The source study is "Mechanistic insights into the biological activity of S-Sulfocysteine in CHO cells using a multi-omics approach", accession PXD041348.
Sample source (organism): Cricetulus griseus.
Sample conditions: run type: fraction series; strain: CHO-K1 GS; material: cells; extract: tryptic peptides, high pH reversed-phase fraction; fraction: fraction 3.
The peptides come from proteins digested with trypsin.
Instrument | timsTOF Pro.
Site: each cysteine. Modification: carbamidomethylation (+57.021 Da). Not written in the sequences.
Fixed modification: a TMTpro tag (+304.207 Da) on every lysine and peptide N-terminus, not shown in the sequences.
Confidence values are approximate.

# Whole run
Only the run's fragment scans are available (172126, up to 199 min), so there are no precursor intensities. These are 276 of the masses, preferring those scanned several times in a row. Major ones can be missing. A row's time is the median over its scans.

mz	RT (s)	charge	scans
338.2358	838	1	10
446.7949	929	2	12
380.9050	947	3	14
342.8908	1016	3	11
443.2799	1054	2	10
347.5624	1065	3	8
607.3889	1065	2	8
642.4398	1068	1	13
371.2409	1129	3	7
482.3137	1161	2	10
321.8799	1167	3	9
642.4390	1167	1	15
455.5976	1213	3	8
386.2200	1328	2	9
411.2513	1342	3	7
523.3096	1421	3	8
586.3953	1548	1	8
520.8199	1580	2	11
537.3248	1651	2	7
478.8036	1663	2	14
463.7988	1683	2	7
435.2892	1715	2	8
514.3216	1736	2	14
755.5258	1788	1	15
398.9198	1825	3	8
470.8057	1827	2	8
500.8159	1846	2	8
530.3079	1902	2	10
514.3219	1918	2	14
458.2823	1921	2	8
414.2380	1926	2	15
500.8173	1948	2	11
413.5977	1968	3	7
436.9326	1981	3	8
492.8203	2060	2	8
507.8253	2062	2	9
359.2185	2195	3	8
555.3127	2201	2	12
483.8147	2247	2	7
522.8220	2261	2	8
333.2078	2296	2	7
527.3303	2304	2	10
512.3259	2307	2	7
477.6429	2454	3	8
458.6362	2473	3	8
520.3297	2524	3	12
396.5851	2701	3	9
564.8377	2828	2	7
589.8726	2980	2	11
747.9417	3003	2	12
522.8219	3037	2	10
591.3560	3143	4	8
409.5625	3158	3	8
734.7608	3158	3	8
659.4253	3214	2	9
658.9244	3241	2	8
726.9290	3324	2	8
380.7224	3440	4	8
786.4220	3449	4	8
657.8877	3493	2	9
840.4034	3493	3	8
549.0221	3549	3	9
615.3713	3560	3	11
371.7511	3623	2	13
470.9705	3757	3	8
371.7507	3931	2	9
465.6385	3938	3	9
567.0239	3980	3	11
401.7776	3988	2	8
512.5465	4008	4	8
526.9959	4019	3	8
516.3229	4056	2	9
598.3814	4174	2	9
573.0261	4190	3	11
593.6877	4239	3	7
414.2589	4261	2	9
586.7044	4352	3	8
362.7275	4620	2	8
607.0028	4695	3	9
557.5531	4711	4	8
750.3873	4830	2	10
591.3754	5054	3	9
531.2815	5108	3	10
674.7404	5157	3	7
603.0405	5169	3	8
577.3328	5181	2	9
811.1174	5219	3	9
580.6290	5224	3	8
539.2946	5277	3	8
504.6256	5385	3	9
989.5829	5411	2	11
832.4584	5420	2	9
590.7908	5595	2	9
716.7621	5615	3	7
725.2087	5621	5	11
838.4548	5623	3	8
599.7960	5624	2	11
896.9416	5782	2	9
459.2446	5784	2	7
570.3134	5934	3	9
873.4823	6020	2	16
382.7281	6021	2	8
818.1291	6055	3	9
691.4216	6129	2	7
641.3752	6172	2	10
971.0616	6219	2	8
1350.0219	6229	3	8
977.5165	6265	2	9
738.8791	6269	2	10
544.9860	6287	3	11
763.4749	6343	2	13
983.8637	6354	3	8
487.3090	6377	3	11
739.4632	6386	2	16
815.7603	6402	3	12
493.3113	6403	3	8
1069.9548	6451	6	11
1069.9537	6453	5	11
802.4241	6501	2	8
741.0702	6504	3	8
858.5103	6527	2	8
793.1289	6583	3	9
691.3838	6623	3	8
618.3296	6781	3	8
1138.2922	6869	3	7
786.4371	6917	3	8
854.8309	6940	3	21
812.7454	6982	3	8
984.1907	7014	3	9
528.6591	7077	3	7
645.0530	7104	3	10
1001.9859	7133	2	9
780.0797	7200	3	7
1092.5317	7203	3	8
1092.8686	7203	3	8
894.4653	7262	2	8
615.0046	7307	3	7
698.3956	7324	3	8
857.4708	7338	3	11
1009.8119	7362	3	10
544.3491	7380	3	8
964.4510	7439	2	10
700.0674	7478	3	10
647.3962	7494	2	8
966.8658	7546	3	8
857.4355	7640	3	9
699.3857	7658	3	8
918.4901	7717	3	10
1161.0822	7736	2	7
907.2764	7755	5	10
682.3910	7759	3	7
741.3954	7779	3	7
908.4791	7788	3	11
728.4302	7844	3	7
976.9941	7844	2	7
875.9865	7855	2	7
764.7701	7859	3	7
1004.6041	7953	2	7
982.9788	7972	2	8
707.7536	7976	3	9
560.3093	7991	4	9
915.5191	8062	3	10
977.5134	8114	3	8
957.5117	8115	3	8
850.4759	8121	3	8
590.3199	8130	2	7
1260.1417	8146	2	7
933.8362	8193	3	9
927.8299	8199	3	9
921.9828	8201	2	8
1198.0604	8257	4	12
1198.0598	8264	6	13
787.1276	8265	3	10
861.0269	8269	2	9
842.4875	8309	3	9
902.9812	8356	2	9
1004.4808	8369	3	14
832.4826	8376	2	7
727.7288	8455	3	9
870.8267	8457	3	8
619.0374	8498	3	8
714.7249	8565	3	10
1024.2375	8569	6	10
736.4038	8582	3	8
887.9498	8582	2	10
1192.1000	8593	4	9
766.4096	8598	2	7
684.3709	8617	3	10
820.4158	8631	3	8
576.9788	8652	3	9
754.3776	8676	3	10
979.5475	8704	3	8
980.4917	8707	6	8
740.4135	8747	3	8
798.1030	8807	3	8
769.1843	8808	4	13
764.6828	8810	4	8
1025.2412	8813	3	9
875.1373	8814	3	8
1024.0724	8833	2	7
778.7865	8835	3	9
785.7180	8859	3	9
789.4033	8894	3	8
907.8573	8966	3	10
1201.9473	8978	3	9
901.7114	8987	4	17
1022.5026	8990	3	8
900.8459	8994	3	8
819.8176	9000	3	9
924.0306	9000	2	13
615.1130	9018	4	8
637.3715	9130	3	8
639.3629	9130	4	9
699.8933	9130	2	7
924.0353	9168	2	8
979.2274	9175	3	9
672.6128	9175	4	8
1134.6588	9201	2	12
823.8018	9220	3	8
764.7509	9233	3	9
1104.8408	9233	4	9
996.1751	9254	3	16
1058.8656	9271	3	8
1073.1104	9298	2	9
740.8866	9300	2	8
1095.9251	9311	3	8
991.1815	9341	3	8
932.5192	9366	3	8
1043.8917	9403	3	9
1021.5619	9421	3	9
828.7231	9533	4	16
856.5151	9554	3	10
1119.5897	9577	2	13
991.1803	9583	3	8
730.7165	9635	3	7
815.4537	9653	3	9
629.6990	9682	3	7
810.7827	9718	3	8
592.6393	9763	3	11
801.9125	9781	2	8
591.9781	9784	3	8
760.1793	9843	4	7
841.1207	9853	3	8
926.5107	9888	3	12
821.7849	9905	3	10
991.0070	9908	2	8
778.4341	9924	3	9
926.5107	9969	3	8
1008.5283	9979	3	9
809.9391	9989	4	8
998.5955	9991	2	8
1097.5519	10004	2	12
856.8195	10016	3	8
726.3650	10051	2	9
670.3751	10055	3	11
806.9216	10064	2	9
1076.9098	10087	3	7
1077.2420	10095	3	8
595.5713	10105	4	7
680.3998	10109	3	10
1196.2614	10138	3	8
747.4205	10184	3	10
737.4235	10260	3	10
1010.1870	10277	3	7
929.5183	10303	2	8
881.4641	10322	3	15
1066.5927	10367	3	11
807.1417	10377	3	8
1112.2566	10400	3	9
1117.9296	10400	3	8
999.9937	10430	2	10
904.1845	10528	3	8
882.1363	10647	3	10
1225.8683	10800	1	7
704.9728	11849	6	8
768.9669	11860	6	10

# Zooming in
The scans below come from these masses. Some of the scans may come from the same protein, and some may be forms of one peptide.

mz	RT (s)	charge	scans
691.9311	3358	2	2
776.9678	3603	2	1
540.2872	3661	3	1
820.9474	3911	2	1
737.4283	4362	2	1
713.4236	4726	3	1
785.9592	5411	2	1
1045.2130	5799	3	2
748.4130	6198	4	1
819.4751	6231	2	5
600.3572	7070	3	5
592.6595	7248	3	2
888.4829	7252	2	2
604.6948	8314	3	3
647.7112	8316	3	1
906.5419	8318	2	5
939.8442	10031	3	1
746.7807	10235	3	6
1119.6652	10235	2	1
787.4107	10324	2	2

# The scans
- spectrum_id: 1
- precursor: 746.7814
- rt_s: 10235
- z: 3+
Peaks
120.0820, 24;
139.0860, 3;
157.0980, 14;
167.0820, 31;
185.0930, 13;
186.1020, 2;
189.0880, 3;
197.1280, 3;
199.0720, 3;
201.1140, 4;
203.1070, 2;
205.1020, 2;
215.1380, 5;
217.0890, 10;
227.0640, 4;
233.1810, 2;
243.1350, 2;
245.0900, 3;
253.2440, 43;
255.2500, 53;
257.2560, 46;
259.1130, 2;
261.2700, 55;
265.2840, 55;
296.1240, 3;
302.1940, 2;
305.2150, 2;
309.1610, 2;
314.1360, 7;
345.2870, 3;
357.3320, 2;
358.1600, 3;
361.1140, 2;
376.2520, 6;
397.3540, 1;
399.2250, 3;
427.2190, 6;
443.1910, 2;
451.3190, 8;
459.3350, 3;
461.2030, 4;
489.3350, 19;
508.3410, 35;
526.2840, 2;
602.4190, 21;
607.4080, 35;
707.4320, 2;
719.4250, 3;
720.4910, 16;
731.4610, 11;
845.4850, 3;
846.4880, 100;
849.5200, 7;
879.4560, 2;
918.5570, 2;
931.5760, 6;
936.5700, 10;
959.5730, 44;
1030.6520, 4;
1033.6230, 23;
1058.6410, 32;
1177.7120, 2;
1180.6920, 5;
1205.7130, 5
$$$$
Labelled peaks: y1 451.32, y2 508.34, y3 607.41, y4 720.49, y6 936.57, y7 1033.62, y8 1180.69, b1 376.25, b2 489.34, b3 602.42, b4 731.46, b5 846.49, b6 959.57, b7 1058.64, b8 1205.71, y6-H2O 918.56, a6 931.58, a7 1030.65, a8 1177.71, VG internal 157.10, PS-H2O internal 167.08, PS internal 185.09, LE-CO internal 215.14, LE internal 243.14, PSE-H2O internal 296.12, PSE internal 314.14, LED internal 358.16, EIVG internal 399.23, PSEI internal 427.22, FPSE internal 461.20, PSEIV internal 526.28, imm(F) 120.08, tag ion 305.22
Peptide candidates:
1) AILEDLVFPSEIVGK | 99%
Source protein: 40S ribosomal protein S7 (Rps7, A0A3L7HDQ3)

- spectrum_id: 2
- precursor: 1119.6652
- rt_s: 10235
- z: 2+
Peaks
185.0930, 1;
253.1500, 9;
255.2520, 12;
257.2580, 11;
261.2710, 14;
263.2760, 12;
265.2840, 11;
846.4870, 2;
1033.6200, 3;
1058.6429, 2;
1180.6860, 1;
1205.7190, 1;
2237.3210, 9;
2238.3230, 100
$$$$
The same neutral mass as scan 1, in a different charge state and at about the same time. Recurring here: scan 1's b5, b7, b8, y7 and y8.
Labelled peaks: y7 1033.62, y8 1180.69, b5 846.49, b7 1058.64, b8 1205.72, precursor 2238.32
Peptide candidates:
1) AILEDLVFPSEIVGK | 60%
Source protein: 40S ribosomal protein S7 (Rps7, A0A3L7HDQ3), if the peptide is right

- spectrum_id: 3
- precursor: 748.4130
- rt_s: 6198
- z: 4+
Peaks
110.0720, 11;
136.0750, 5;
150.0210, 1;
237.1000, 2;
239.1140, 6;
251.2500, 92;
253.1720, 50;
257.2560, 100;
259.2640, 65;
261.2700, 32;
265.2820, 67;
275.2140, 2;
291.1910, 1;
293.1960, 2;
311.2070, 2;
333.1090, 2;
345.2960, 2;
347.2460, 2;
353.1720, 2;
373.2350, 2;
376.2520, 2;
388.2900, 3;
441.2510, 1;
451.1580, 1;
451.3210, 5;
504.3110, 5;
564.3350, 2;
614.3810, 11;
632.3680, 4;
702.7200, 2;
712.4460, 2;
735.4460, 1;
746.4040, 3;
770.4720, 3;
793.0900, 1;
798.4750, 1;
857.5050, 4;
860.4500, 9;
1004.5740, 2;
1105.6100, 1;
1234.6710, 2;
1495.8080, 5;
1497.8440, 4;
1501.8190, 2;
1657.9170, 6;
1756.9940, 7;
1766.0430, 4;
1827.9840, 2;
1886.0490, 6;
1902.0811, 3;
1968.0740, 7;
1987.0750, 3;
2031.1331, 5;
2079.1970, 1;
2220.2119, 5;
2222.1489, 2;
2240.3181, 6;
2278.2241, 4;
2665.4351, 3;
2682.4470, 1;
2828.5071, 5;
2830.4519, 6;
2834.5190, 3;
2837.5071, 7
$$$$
Labelled peaks: y1 451.32, y2 614.38, y4 770.47, y5 857.51, y6 1004.57, y7 1105.61, y8 1234.67, y10 1766.04, b1 376.25, b2 504.31, b3 632.37, b4 746.40, b5 860.45, b9 1657.92, b10 1756.99, b11 1886.05, b12 1987.08, b15 2278.22, b16³⁺ 793.09, imm(H) 110.07, imm(Y) 136.08
Peptide candidates:
1) AQQNNVEHKVETFSGVYK | 99%
Source protein: 40S ribosomal protein S7 (Rps7, A0A3L7HDQ3)

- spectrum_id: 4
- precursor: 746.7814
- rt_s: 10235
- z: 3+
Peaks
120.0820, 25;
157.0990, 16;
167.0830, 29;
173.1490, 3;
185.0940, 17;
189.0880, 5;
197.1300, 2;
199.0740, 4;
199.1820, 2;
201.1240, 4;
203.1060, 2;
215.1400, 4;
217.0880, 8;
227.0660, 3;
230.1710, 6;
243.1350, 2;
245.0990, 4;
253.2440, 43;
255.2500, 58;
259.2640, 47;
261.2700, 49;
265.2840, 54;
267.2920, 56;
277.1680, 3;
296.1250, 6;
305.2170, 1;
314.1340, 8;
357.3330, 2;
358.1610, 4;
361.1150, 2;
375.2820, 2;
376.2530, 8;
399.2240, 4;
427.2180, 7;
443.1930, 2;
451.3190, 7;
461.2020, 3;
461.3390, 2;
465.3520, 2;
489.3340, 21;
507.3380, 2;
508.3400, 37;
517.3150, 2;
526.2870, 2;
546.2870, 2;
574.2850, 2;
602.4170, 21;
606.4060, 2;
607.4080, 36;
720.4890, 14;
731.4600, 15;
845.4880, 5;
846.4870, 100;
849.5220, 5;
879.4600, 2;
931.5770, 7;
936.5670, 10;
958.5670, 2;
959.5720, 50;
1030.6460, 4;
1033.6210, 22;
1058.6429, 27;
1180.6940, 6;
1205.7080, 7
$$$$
Same precursor as scan 1 and at about the same time. The peaks in common include scan 1's b8, y1, y2, y3, y4, y6, y7 and y8.
Labelled peaks: y1 451.32, y2 508.34, y3 607.41, y4 720.49, y6 936.57, y7 1033.62, y7²⁺ 517.32, y8 1180.69, b1 376.25, b2 489.33, b3 602.42, b4 731.46, b5 846.49, b6 959.57, b7 1058.64, b8 1205.71, a2 461.34, a6 931.58, a7 1030.65, LE-CO internal 215.14, LE internal 243.14, PSE-H2O internal 296.13, PSE internal 314.13, LED internal 358.16, EIVG internal 399.22, PSEI internal 427.22, FPSE internal 461.20, PSEIV internal 526.29, imm(F) 120.08
Peptide candidates:
1) AILEDLVFPSEIVGK | 99%
Source protein: 40S ribosomal protein S7 (Rps7, A0A3L7HDQ3)

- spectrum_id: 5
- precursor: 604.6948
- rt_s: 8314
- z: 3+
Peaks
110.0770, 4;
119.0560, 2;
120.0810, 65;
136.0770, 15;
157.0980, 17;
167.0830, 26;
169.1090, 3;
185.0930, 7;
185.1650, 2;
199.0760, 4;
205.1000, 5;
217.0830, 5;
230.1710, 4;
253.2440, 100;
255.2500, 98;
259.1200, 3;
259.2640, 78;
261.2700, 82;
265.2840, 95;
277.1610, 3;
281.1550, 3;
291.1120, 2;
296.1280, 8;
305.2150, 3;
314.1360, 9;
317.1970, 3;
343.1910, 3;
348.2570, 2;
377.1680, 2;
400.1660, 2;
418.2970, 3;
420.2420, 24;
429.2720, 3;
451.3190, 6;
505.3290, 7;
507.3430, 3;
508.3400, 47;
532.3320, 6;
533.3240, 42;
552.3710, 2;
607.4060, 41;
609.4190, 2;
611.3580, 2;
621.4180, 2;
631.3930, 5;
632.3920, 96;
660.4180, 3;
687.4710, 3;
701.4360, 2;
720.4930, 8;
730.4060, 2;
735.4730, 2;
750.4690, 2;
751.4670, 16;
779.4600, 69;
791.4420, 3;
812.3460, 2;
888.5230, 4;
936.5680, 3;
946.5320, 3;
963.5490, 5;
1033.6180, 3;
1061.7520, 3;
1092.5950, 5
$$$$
Against scan 1, the neutral mass is about 426.26 Da lighter. Shared peaks include that scan's y1, y2, y3, y4, y6 and y7. Moved by the same mass: scan 1's b6 to 533.32 (b2 here), b7 to 632.39 (b3 here), b8 to 779.46 (b4 here).
Labelled peaks: y1 451.32, y2 508.34, y3 607.41, y4 720.49, y6 936.57, y7 1033.62, b1 420.24, b2 533.32, b3 632.39, b4 779.46, b6 963.55, b7 1092.60, a2 505.33, a4 751.47, PSE internal 314.14, imm(F) 120.08, tag ion 305.22
Peptide candidates:
1) DLVFPSEIVGK | 99%
Source protein: 40S ribosomal protein S7 (Rps7, A0A3L7HDQ3)

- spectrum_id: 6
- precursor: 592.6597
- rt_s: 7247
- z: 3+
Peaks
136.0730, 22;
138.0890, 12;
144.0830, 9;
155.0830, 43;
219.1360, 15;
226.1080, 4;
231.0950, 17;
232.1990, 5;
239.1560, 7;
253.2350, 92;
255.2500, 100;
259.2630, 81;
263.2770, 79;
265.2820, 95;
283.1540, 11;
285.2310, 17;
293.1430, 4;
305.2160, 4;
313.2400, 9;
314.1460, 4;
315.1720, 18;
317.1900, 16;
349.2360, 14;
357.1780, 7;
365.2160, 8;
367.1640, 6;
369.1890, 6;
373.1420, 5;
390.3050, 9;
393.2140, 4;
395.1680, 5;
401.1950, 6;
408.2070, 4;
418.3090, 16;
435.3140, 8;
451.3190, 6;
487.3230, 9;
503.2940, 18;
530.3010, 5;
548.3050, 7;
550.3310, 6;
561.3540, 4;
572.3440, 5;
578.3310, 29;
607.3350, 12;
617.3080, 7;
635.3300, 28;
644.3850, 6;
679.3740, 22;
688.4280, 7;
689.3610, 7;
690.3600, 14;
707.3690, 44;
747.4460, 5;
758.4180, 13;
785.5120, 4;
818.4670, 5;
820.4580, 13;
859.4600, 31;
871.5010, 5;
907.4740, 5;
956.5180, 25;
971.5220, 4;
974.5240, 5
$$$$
Labelled peaks: y4 503.29, y6 689.36, y8 859.46, y9 956.52, b2 578.33, b3 707.37, b4 820.46, b6 974.52, y7-NH3²⁺ 393.21, a1 390.31, a2 550.33, a3 679.37, tag ion 305.22
Peptide candidates:
1) ICELPGLADQVTR | 99%
Source protein: Mitochondrial antiviral-signaling protein (Mavs, A0A9J7G5L5)

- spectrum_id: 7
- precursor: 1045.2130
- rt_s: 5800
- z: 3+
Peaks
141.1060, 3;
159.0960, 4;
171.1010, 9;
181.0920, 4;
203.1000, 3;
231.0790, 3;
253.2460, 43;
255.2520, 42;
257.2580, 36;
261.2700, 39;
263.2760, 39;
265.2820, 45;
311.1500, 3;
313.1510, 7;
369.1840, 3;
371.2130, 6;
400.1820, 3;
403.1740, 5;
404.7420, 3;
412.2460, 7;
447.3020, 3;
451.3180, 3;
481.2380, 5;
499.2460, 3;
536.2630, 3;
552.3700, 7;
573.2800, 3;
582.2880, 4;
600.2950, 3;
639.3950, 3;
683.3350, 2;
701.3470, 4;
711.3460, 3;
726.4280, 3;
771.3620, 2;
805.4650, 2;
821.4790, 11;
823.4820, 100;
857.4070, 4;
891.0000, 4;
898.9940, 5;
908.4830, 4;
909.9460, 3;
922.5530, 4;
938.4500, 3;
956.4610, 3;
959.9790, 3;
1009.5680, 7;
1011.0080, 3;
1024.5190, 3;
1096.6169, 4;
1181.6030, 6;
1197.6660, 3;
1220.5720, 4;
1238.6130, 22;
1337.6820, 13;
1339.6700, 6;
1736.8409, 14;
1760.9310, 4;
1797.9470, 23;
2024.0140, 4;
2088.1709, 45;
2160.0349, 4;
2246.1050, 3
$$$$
Labelled peaks: y1 451.32, y2 552.37, y3 639.40, y4 726.43, y5 823.48, y5²⁺ 412.25, y6 922.55, y7 1009.57, y8 1096.62, y9 1197.67, y15²⁺ 898.99, b6 908.48, b10 1238.61, b11 1337.68, b15 1736.84, y5-H2O 805.47, b10-H2O 1220.57, PTN internal 313.15, PTNS internal 400.18, PTNSVT internal 600.30
Peptide candidates:
1) AATCLSTDGGVPTNSVTTSSVPSSTK | 99%
Source protein: Mitochondrial antiviral-signaling protein (Mavs, A0A9J7G5L5)

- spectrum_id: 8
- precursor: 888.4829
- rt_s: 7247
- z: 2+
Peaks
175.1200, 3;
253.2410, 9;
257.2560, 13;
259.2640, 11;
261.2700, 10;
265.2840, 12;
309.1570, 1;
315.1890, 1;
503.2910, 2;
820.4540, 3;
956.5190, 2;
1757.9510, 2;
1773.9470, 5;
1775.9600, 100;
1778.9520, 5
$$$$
Same neutral mass as scan 6, in a different charge state and at about the same time. Shared peaks include that scan's b4, y4 and y9.
Labelled peaks: y1 175.12, y4 503.29, y9 956.52, b4 820.45, precursor 1775.96
Peptide candidates:
1) ICELPGLADQVTR | 90%
Source protein: Mitochondrial antiviral-signaling protein (Mavs, A0A9J7G5L5)

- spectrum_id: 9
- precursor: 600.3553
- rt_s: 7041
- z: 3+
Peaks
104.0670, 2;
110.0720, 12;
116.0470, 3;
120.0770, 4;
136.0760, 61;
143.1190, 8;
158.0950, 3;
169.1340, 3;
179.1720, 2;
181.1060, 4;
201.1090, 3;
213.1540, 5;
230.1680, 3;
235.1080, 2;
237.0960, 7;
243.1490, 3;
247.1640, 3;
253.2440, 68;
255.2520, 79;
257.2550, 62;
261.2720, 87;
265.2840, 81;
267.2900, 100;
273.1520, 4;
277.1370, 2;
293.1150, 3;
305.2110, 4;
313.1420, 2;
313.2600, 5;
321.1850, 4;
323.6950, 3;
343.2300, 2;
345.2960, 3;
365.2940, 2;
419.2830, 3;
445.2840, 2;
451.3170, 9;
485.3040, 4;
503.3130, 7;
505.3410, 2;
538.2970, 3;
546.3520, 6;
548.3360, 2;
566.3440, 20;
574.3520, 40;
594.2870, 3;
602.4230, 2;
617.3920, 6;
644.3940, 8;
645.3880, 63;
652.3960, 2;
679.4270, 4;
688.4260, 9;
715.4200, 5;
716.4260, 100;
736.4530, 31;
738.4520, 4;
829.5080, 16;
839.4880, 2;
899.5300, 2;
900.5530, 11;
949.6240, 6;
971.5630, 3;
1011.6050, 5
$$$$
Labelled peaks: -
Peptide candidates: unidentified

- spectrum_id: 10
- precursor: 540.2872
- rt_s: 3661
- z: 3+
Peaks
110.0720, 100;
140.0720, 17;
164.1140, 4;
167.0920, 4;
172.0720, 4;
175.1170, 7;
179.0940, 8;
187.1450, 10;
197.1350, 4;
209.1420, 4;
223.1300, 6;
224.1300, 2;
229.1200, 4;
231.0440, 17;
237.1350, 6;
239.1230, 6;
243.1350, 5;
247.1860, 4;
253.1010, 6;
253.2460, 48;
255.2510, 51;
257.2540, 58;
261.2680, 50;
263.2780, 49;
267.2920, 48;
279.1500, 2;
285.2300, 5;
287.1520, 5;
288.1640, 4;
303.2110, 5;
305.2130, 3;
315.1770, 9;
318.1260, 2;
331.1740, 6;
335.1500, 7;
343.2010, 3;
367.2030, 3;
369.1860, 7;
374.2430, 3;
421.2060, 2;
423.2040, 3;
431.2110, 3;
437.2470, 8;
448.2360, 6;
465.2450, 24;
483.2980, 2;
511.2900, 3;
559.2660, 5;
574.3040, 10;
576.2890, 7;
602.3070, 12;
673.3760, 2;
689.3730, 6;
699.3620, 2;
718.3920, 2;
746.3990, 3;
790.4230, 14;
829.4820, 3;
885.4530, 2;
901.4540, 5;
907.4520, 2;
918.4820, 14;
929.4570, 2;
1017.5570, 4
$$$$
Labelled peaks: y1 175.12, y2 335.15, y3 448.24, y4 576.29, y5 689.37, y6 790.42, y7 918.48, y8 1017.56, b1 465.25, b2 602.31, y2-NH3 318.13, y3-NH3 431.21, y4-NH3 559.27, y7-NH3 901.45, a1 437.25, a2 574.30, a3 673.38, imm(H) 110.07, tag ion 305.21
Peptide candidates:
1) CHVQTIQLCR | 99%
Source protein: LOW QUALITY PROTEIN: pescadillo homolog isoform X2 (LOC103163467, A0A9J7KFY1)

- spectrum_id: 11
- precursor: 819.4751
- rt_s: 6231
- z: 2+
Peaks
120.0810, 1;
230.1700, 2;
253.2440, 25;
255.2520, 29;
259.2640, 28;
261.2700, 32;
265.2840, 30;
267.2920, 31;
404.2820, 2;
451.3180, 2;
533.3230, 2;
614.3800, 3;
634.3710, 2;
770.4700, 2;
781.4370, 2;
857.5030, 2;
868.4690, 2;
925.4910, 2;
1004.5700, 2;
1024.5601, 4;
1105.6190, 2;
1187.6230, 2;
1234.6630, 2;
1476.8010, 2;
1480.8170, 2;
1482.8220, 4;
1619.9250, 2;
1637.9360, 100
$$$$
Against scan 3, the neutral mass is about 1352.69 Da lighter. Recurring here: that scan's y1, y2, y4, y5, y6, y7 and y8.
Labelled peaks: y1 451.32, y2 614.38, y4 770.47, y5 857.50, y6 1004.57, y7 1105.62, y8 1234.66, b1 404.28, b2 533.32, b3 634.37, b4 781.44, b5 868.47, b6 925.49, b7 1024.56, b8 1187.62, precursor 1637.94, imm(F) 120.08
Peptide candidates:
1) VETFSGVYK | 90%
Source protein: 40S ribosomal protein S7 (Rps7, A0A3L7HDQ3)

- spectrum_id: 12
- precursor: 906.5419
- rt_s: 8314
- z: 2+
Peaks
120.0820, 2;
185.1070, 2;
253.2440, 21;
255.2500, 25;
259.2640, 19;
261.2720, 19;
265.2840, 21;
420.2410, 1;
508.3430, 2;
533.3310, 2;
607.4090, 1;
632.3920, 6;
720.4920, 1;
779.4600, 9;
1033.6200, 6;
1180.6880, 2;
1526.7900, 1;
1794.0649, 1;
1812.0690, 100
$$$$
The same neutral mass as scan 5, in a different charge state and at about the same time. Shared peaks include scan 5's b1, b3, b4, y2, y3, y4 and y7.
Labelled peaks: y2 508.34, y3 607.41, y4 720.49, y7 1033.62, y8 1180.69, b1 420.24, b3 632.39, b4 779.46, precursor 1812.07, imm(F) 120.08
Peptide candidates:
1) DLVFPSEIVGK | 90%
Source protein: 40S ribosomal protein S7 (Rps7, A0A3L7HDQ3)

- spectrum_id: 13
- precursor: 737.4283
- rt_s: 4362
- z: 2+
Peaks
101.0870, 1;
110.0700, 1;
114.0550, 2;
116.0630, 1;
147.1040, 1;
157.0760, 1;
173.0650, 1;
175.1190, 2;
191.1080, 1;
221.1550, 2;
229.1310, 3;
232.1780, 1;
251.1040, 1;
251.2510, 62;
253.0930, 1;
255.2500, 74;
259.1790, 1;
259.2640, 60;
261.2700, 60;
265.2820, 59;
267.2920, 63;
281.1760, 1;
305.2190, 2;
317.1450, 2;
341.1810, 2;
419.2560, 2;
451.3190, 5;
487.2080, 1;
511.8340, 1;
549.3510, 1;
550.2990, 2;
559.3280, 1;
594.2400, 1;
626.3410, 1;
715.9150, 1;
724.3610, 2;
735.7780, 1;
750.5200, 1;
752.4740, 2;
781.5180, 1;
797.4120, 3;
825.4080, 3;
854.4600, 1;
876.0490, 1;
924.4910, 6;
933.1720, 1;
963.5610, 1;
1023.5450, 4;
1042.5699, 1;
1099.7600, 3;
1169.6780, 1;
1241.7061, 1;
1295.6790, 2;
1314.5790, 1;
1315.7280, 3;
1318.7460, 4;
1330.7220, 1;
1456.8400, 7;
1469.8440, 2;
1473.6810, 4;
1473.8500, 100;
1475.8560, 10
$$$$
Labelled peaks: y1 451.32, b1 419.26, b2 550.30, b4 724.36, b5 825.41, b7 1023.55, a5 797.41, precursor 1473.85
Peptide candidates:
1) NMSSTVVK | 90%
Source protein: Heat shock 70 kDa protein 14 (Hspa14, A0A8C2LPY7)

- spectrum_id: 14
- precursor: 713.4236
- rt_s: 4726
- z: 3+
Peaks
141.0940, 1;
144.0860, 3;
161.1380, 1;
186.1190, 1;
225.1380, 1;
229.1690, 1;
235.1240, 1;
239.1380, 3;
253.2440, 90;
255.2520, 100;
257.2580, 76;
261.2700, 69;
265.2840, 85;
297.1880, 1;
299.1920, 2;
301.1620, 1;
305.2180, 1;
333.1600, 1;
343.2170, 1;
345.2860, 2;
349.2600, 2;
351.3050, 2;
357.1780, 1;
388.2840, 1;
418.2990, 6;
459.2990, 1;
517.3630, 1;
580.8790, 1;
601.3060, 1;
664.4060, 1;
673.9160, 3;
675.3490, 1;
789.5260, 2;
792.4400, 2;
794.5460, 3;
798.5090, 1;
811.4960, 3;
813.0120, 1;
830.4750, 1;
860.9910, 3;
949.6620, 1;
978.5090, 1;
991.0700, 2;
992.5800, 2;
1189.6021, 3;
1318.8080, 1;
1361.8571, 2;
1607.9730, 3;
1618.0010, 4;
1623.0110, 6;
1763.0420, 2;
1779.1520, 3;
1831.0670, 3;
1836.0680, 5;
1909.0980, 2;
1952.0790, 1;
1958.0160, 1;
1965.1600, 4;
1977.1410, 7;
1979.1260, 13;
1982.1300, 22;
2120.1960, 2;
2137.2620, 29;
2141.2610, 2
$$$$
Labelled peaks: y4 792.44, y6 978.51, y8 1189.60, y10²⁺ 860.99, b1 418.30, b2 517.36, b3 949.66, b5²⁺ 580.88, b7²⁺ 673.92, b8 1779.15
Peptide candidates:
1) IVKPNGEKPDE | 70%
Source protein: 40S ribosomal protein S7 (Rps7, A0A3L7HDQ3), if the peptide is right

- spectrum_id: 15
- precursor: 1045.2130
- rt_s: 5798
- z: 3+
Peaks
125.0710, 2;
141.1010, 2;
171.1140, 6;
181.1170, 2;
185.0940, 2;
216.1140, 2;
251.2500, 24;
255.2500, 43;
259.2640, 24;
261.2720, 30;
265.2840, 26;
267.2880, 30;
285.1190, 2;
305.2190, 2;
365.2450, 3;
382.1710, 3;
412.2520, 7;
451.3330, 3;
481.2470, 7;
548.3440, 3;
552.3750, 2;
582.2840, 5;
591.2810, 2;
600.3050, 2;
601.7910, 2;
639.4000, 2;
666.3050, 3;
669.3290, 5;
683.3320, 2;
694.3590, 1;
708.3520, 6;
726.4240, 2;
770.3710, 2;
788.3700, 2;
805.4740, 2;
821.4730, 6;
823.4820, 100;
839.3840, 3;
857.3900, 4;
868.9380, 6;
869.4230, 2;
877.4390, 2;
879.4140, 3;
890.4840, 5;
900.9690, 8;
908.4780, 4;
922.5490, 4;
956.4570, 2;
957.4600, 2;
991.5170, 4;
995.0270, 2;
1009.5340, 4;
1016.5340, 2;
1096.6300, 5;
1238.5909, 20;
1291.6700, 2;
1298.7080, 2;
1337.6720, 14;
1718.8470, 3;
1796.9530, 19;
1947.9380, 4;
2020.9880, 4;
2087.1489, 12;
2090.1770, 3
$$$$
Same precursor as scan 7 and at about the same time. The peaks in common include scan 7's b11, y2, y3, y4, y5, y5²⁺, y6 and y8.
Labelled peaks: y2 552.38, y3 639.40, y4 726.42, y5 823.48, y5²⁺ 412.25, y6 922.55, y8 1096.63, y10 1298.71, y15 1796.95, b3 548.34, b6 908.48, b7 1009.53, b10 1238.59, b11 1337.67, y5-H2O 805.47, b6-H2O 890.48, b7-H2O 991.52, b15-H2O 1718.85, b18-NH3 2020.99, PS internal 185.09
Peptide candidates:
1) AATCLSTDGGVPTNSVTTSSVPSSTK | 90%
Source protein: Mitochondrial antiviral-signaling protein (Mavs, A0A9J7G5L5)

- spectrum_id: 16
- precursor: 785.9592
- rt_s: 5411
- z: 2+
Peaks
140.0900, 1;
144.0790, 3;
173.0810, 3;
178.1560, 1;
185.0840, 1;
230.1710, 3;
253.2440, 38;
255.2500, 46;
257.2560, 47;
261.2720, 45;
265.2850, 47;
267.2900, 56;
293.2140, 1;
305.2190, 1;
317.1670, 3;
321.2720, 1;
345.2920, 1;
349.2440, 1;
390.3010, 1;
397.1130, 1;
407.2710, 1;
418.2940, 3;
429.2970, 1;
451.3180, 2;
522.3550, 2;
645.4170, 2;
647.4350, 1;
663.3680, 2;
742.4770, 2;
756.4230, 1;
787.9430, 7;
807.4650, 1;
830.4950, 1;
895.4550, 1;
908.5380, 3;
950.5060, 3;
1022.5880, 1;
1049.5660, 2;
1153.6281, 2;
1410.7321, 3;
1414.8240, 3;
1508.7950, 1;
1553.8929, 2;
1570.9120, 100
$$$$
Labelled peaks: y1 451.32, y2 522.36, y6 908.54, y7 1022.59, y8 1153.63, b1 418.29, b6 950.51, b7 1049.57, a1 390.30, precursor 1570.91
Peptide candidates:
1) LMNSAEVAK | 90%
Source protein: Heat shock 70 kDa protein 14 (Hspa14, A0A8C2LPY7)

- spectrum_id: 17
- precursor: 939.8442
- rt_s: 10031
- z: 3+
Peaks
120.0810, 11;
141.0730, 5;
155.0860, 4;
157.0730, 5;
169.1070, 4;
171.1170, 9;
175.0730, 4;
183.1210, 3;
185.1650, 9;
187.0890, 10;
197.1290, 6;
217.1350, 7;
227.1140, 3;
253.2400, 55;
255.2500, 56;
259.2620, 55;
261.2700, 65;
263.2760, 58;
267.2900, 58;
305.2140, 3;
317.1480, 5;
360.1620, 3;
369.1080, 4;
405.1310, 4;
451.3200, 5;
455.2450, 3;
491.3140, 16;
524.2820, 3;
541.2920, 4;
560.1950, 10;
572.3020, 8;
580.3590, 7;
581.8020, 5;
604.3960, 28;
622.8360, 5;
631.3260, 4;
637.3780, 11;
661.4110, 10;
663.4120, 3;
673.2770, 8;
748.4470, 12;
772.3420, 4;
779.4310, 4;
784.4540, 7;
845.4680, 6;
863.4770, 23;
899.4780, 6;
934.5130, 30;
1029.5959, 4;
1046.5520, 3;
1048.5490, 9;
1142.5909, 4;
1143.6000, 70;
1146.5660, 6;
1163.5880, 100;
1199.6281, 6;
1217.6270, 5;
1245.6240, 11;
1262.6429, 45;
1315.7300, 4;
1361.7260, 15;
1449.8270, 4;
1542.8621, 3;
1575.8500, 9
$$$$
Labelled peaks: y1 451.32, y2 580.36, y3 637.38, y4 784.45, y5 899.48, y6 1046.55, y7 1143.60, y7²⁺ 572.30, b2 491.31, b3 604.40, b4 661.41, b5 748.45, b6 863.48, b7 934.51, b8 1048.55, b9 1163.59, b10 1262.64, b11 1361.73, b13 1575.85, b6-H2O 845.47, b9-NH3 1146.57, b10-NH3 1245.62, VP internal 197.13, imm(F) 120.08, tag ion 305.21
Peptide candidates:
1) SVLGSDANDVVITVPFDFGEK | 99%
Source protein: Heat shock 70 kDa protein 14 (Hspa14, A0A8C2LPY7)

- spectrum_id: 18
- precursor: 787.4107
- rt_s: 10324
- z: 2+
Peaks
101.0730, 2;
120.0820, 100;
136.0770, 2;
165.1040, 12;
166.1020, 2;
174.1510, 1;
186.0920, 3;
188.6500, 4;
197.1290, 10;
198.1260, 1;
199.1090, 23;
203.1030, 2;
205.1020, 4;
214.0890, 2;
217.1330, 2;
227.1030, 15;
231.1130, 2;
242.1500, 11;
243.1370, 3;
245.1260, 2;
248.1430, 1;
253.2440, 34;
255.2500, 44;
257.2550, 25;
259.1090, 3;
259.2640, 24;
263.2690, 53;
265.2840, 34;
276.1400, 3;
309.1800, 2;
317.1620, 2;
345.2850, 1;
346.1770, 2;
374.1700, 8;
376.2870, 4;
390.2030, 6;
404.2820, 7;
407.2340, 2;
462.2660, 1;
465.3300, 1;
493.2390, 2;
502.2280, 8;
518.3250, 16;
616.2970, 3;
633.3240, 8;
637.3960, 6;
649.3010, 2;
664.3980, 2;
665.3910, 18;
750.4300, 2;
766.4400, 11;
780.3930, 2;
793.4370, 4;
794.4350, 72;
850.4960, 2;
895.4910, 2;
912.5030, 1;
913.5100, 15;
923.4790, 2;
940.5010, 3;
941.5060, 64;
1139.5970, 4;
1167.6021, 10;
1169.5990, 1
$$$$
Labelled peaks: y3 407.23, y5 633.32, y6 780.39, b1 404.28, b2 518.33, b3 665.39, b4 794.44, b5 941.51, b7 1167.60, y2-H2O 242.15, y2-NH3 243.14, y3-NH3 390.20, y5-NH3 616.30, a1 376.29, a3 637.40, a4 766.44, a5 913.51, PE-CO internal 199.11, FP-CO internal 217.13, PE internal 227.10, FP internal 245.13, EFP internal 374.17, PEFQ internal 502.23, imm(F) 120.08
Peptide candidates:
1) VNFEFPEFQL | 99%
Source protein: 40S ribosomal protein S7 (Rps7, A0A3L7HDQ3)

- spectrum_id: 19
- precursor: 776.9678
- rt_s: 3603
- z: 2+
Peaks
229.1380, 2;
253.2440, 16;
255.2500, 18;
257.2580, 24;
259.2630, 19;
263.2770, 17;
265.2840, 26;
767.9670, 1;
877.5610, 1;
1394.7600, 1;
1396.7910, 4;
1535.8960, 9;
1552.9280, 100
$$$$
Labelled peaks: y6 877.56, precursor-H2O²⁺ 767.97, precursor 1552.93
Peptide candidates:
1) EIEVGGGRK | 60%
Source protein: 40S ribosomal protein S7 (Rps7, A0A3L7HDQ3), if the peptide is right

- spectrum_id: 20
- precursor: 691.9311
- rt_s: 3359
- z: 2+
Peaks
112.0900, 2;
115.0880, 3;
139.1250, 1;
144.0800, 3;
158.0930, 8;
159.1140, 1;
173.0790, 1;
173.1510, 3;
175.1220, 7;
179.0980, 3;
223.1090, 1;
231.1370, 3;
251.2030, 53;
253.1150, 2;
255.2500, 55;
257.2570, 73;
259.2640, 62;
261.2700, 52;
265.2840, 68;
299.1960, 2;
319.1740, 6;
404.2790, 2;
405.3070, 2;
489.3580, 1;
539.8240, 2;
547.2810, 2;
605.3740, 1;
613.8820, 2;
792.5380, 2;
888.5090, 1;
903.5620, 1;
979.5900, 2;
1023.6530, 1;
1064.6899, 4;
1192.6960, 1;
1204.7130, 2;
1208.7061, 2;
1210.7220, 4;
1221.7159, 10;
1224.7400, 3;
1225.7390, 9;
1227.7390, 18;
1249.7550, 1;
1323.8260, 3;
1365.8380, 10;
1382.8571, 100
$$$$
Labelled peaks: y1 175.12, y3 319.17, y5 547.28, y6 979.59, b1 404.28, b4 1064.69, y1-NH3 158.09, precursor 1382.86
Peptide candidates:
1) VKLDGSR | 90%
Source protein: 40S ribosomal protein S7 (Rps7, A0A3L7HDQ3)

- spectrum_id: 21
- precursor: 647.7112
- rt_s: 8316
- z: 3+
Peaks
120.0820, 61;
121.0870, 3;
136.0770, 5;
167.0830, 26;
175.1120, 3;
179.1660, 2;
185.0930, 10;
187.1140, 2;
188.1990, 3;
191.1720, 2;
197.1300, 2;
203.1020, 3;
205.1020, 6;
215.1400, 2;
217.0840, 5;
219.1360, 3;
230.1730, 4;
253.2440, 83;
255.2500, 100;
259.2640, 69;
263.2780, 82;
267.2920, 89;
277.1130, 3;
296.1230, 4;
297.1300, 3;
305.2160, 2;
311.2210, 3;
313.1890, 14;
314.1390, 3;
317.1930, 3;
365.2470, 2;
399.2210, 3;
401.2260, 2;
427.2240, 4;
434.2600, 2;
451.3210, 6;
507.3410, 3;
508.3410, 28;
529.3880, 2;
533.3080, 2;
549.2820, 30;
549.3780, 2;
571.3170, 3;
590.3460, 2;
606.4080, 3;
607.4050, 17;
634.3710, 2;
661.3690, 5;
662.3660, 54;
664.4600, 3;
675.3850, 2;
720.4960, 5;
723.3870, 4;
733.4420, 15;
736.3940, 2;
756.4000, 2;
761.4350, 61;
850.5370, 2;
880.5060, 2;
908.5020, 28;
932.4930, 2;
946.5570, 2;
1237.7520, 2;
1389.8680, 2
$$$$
Compared with scan 12, the neutral mass is about 129.04 Da heavier. The peaks in common include scan 12's y2, y3 and y4. Shifted by that mass: scan 12's b1 to 549.28 (b2 here), b3 to 761.44 (b4 here), b4 to 908.50 (b5 here).
Labelled peaks: y1 451.32, y2 508.34, y3 607.41, y4 720.50, b1 434.26, b2 549.28, b3 662.37, b4 761.44, b5 908.50, a3 634.37, a4 733.44, a5 880.51, EIVG internal 399.22, imm(F) 120.08, tag ion 305.22, imm(F) 13C 121.09
Peptide candidates:
1) EDLVFPSEIVGK | 99%
Source protein: 40S ribosomal protein S7 (Rps7, A0A3L7HDQ3)

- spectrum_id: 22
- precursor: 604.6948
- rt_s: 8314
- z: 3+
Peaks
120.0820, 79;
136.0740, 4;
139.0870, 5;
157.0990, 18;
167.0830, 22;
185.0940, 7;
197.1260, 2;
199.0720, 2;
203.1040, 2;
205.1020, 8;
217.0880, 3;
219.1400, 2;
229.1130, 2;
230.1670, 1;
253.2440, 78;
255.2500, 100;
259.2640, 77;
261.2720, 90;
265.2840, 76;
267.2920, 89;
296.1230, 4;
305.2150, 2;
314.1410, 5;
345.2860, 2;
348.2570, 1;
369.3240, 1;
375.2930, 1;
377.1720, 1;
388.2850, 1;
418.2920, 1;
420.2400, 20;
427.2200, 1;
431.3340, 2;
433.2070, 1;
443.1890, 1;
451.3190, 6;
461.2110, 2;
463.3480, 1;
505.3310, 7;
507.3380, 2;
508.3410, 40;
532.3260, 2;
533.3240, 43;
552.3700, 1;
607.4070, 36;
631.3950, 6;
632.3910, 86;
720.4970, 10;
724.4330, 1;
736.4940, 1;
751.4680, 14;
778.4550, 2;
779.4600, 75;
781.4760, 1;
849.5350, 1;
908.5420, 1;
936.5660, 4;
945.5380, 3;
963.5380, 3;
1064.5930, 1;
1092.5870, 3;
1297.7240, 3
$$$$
Same precursor as scan 5 and at about the same time. Shared peaks include that scan's b4, b6, b7, y1, y2, y3, y4 and y6.
Labelled peaks: y1 451.32, y2 508.34, y3 607.41, y4 720.50, y5 849.54, y6 936.57, b1 420.24, b2 533.32, b3 632.39, b4 779.46, b6 963.54, b7 1092.59, b6-H2O 945.54, a2 505.33, a4 751.47, a7 1064.59, PSEI internal 427.22, imm(F) 120.08, tag ion 305.22
Peptide candidates:
1) DLVFPSEIVGK | 99%
Source protein: 40S ribosomal protein S7 (Rps7, A0A3L7HDQ3)

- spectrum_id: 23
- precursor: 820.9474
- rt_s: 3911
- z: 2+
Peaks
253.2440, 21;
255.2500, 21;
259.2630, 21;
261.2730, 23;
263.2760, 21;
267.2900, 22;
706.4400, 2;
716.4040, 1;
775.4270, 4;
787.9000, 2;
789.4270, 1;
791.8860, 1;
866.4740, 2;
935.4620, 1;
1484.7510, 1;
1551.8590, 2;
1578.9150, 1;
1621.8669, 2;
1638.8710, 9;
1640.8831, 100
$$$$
Labelled peaks: y4 706.44, y5 866.47, b5 775.43, b6 935.46, precursor 1640.88
Peptide candidates:
1) GIGQDCPTGK | 60%
Source protein: Heat shock 70 kDa protein 14 (Hspa14, A0A8C2LPY7), if the peptide is right

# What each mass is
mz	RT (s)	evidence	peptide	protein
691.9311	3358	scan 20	VKLDGSR	Rps7
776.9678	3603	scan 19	EIEVGGGRK (uncertain)	Rps7, if the peptide is right
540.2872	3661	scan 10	CHVQTIQLCR	LOW QUALITY PROTEIN: pescadillo homolog isoform X2 (A0A9J7KFY1)
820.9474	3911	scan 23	GIGQDCPTGK (uncertain)	Hspa14, if the peptide is right
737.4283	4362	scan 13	NMSSTVVK	Hspa14
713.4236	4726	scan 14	IVKPNGEKPDE (uncertain)	Rps7, if the peptide is right
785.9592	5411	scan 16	LMNSAEVAK	Hspa14
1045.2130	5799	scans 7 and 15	AATCLSTDGGVPTNSVTTSSVPSSTK	Mavs
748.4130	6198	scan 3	AQQNNVEHKVETFSGVYK	Rps7
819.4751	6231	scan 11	VETFSGVYK	Rps7
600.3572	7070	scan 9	unlabelled	-
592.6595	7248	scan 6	ICELPGLADQVTR	Mavs
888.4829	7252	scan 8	ICELPGLADQVTR	Mavs
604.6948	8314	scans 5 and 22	DLVFPSEIVGK	Rps7
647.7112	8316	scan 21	EDLVFPSEIVGK	Rps7
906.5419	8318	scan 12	DLVFPSEIVGK	Rps7
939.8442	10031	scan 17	SVLGSDANDVVITVPFDFGEK	Hspa14
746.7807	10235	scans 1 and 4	AILEDLVFPSEIVGK	Rps7
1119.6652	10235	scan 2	AILEDLVFPSEIVGK (uncertain)	Rps7, if the peptide is right
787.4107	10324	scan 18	VNFEFPEFQL	Rps7

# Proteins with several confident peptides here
- Scans 1, 3, 4, 5, 11, 12, 18, 20, 21 and 22: 7 peptides of 40S ribosomal protein S7 (Rps7, A0A3L7HDQ3). These scans cover residues 128-142, 146-152, 161-178 and 185-194 of its 194 residues. Scans 2, 14 and 19 may belong here too.
- Scans 6, 7, 8 and 15: 2 peptides of Mitochondrial antiviral-signaling protein (Mavs, A0A9J7G5L5). These scans cover residues 78-90 and 264-289 of its 505 residues.
- Scans 13, 16 and 17: 3 peptides of Heat shock 70 kDa protein 14 (Hspa14, A0A8C2LPY7). These scans cover residues 59-66, 130-150 and 261-269 of its 509 residues. Scan 23 may belong here too.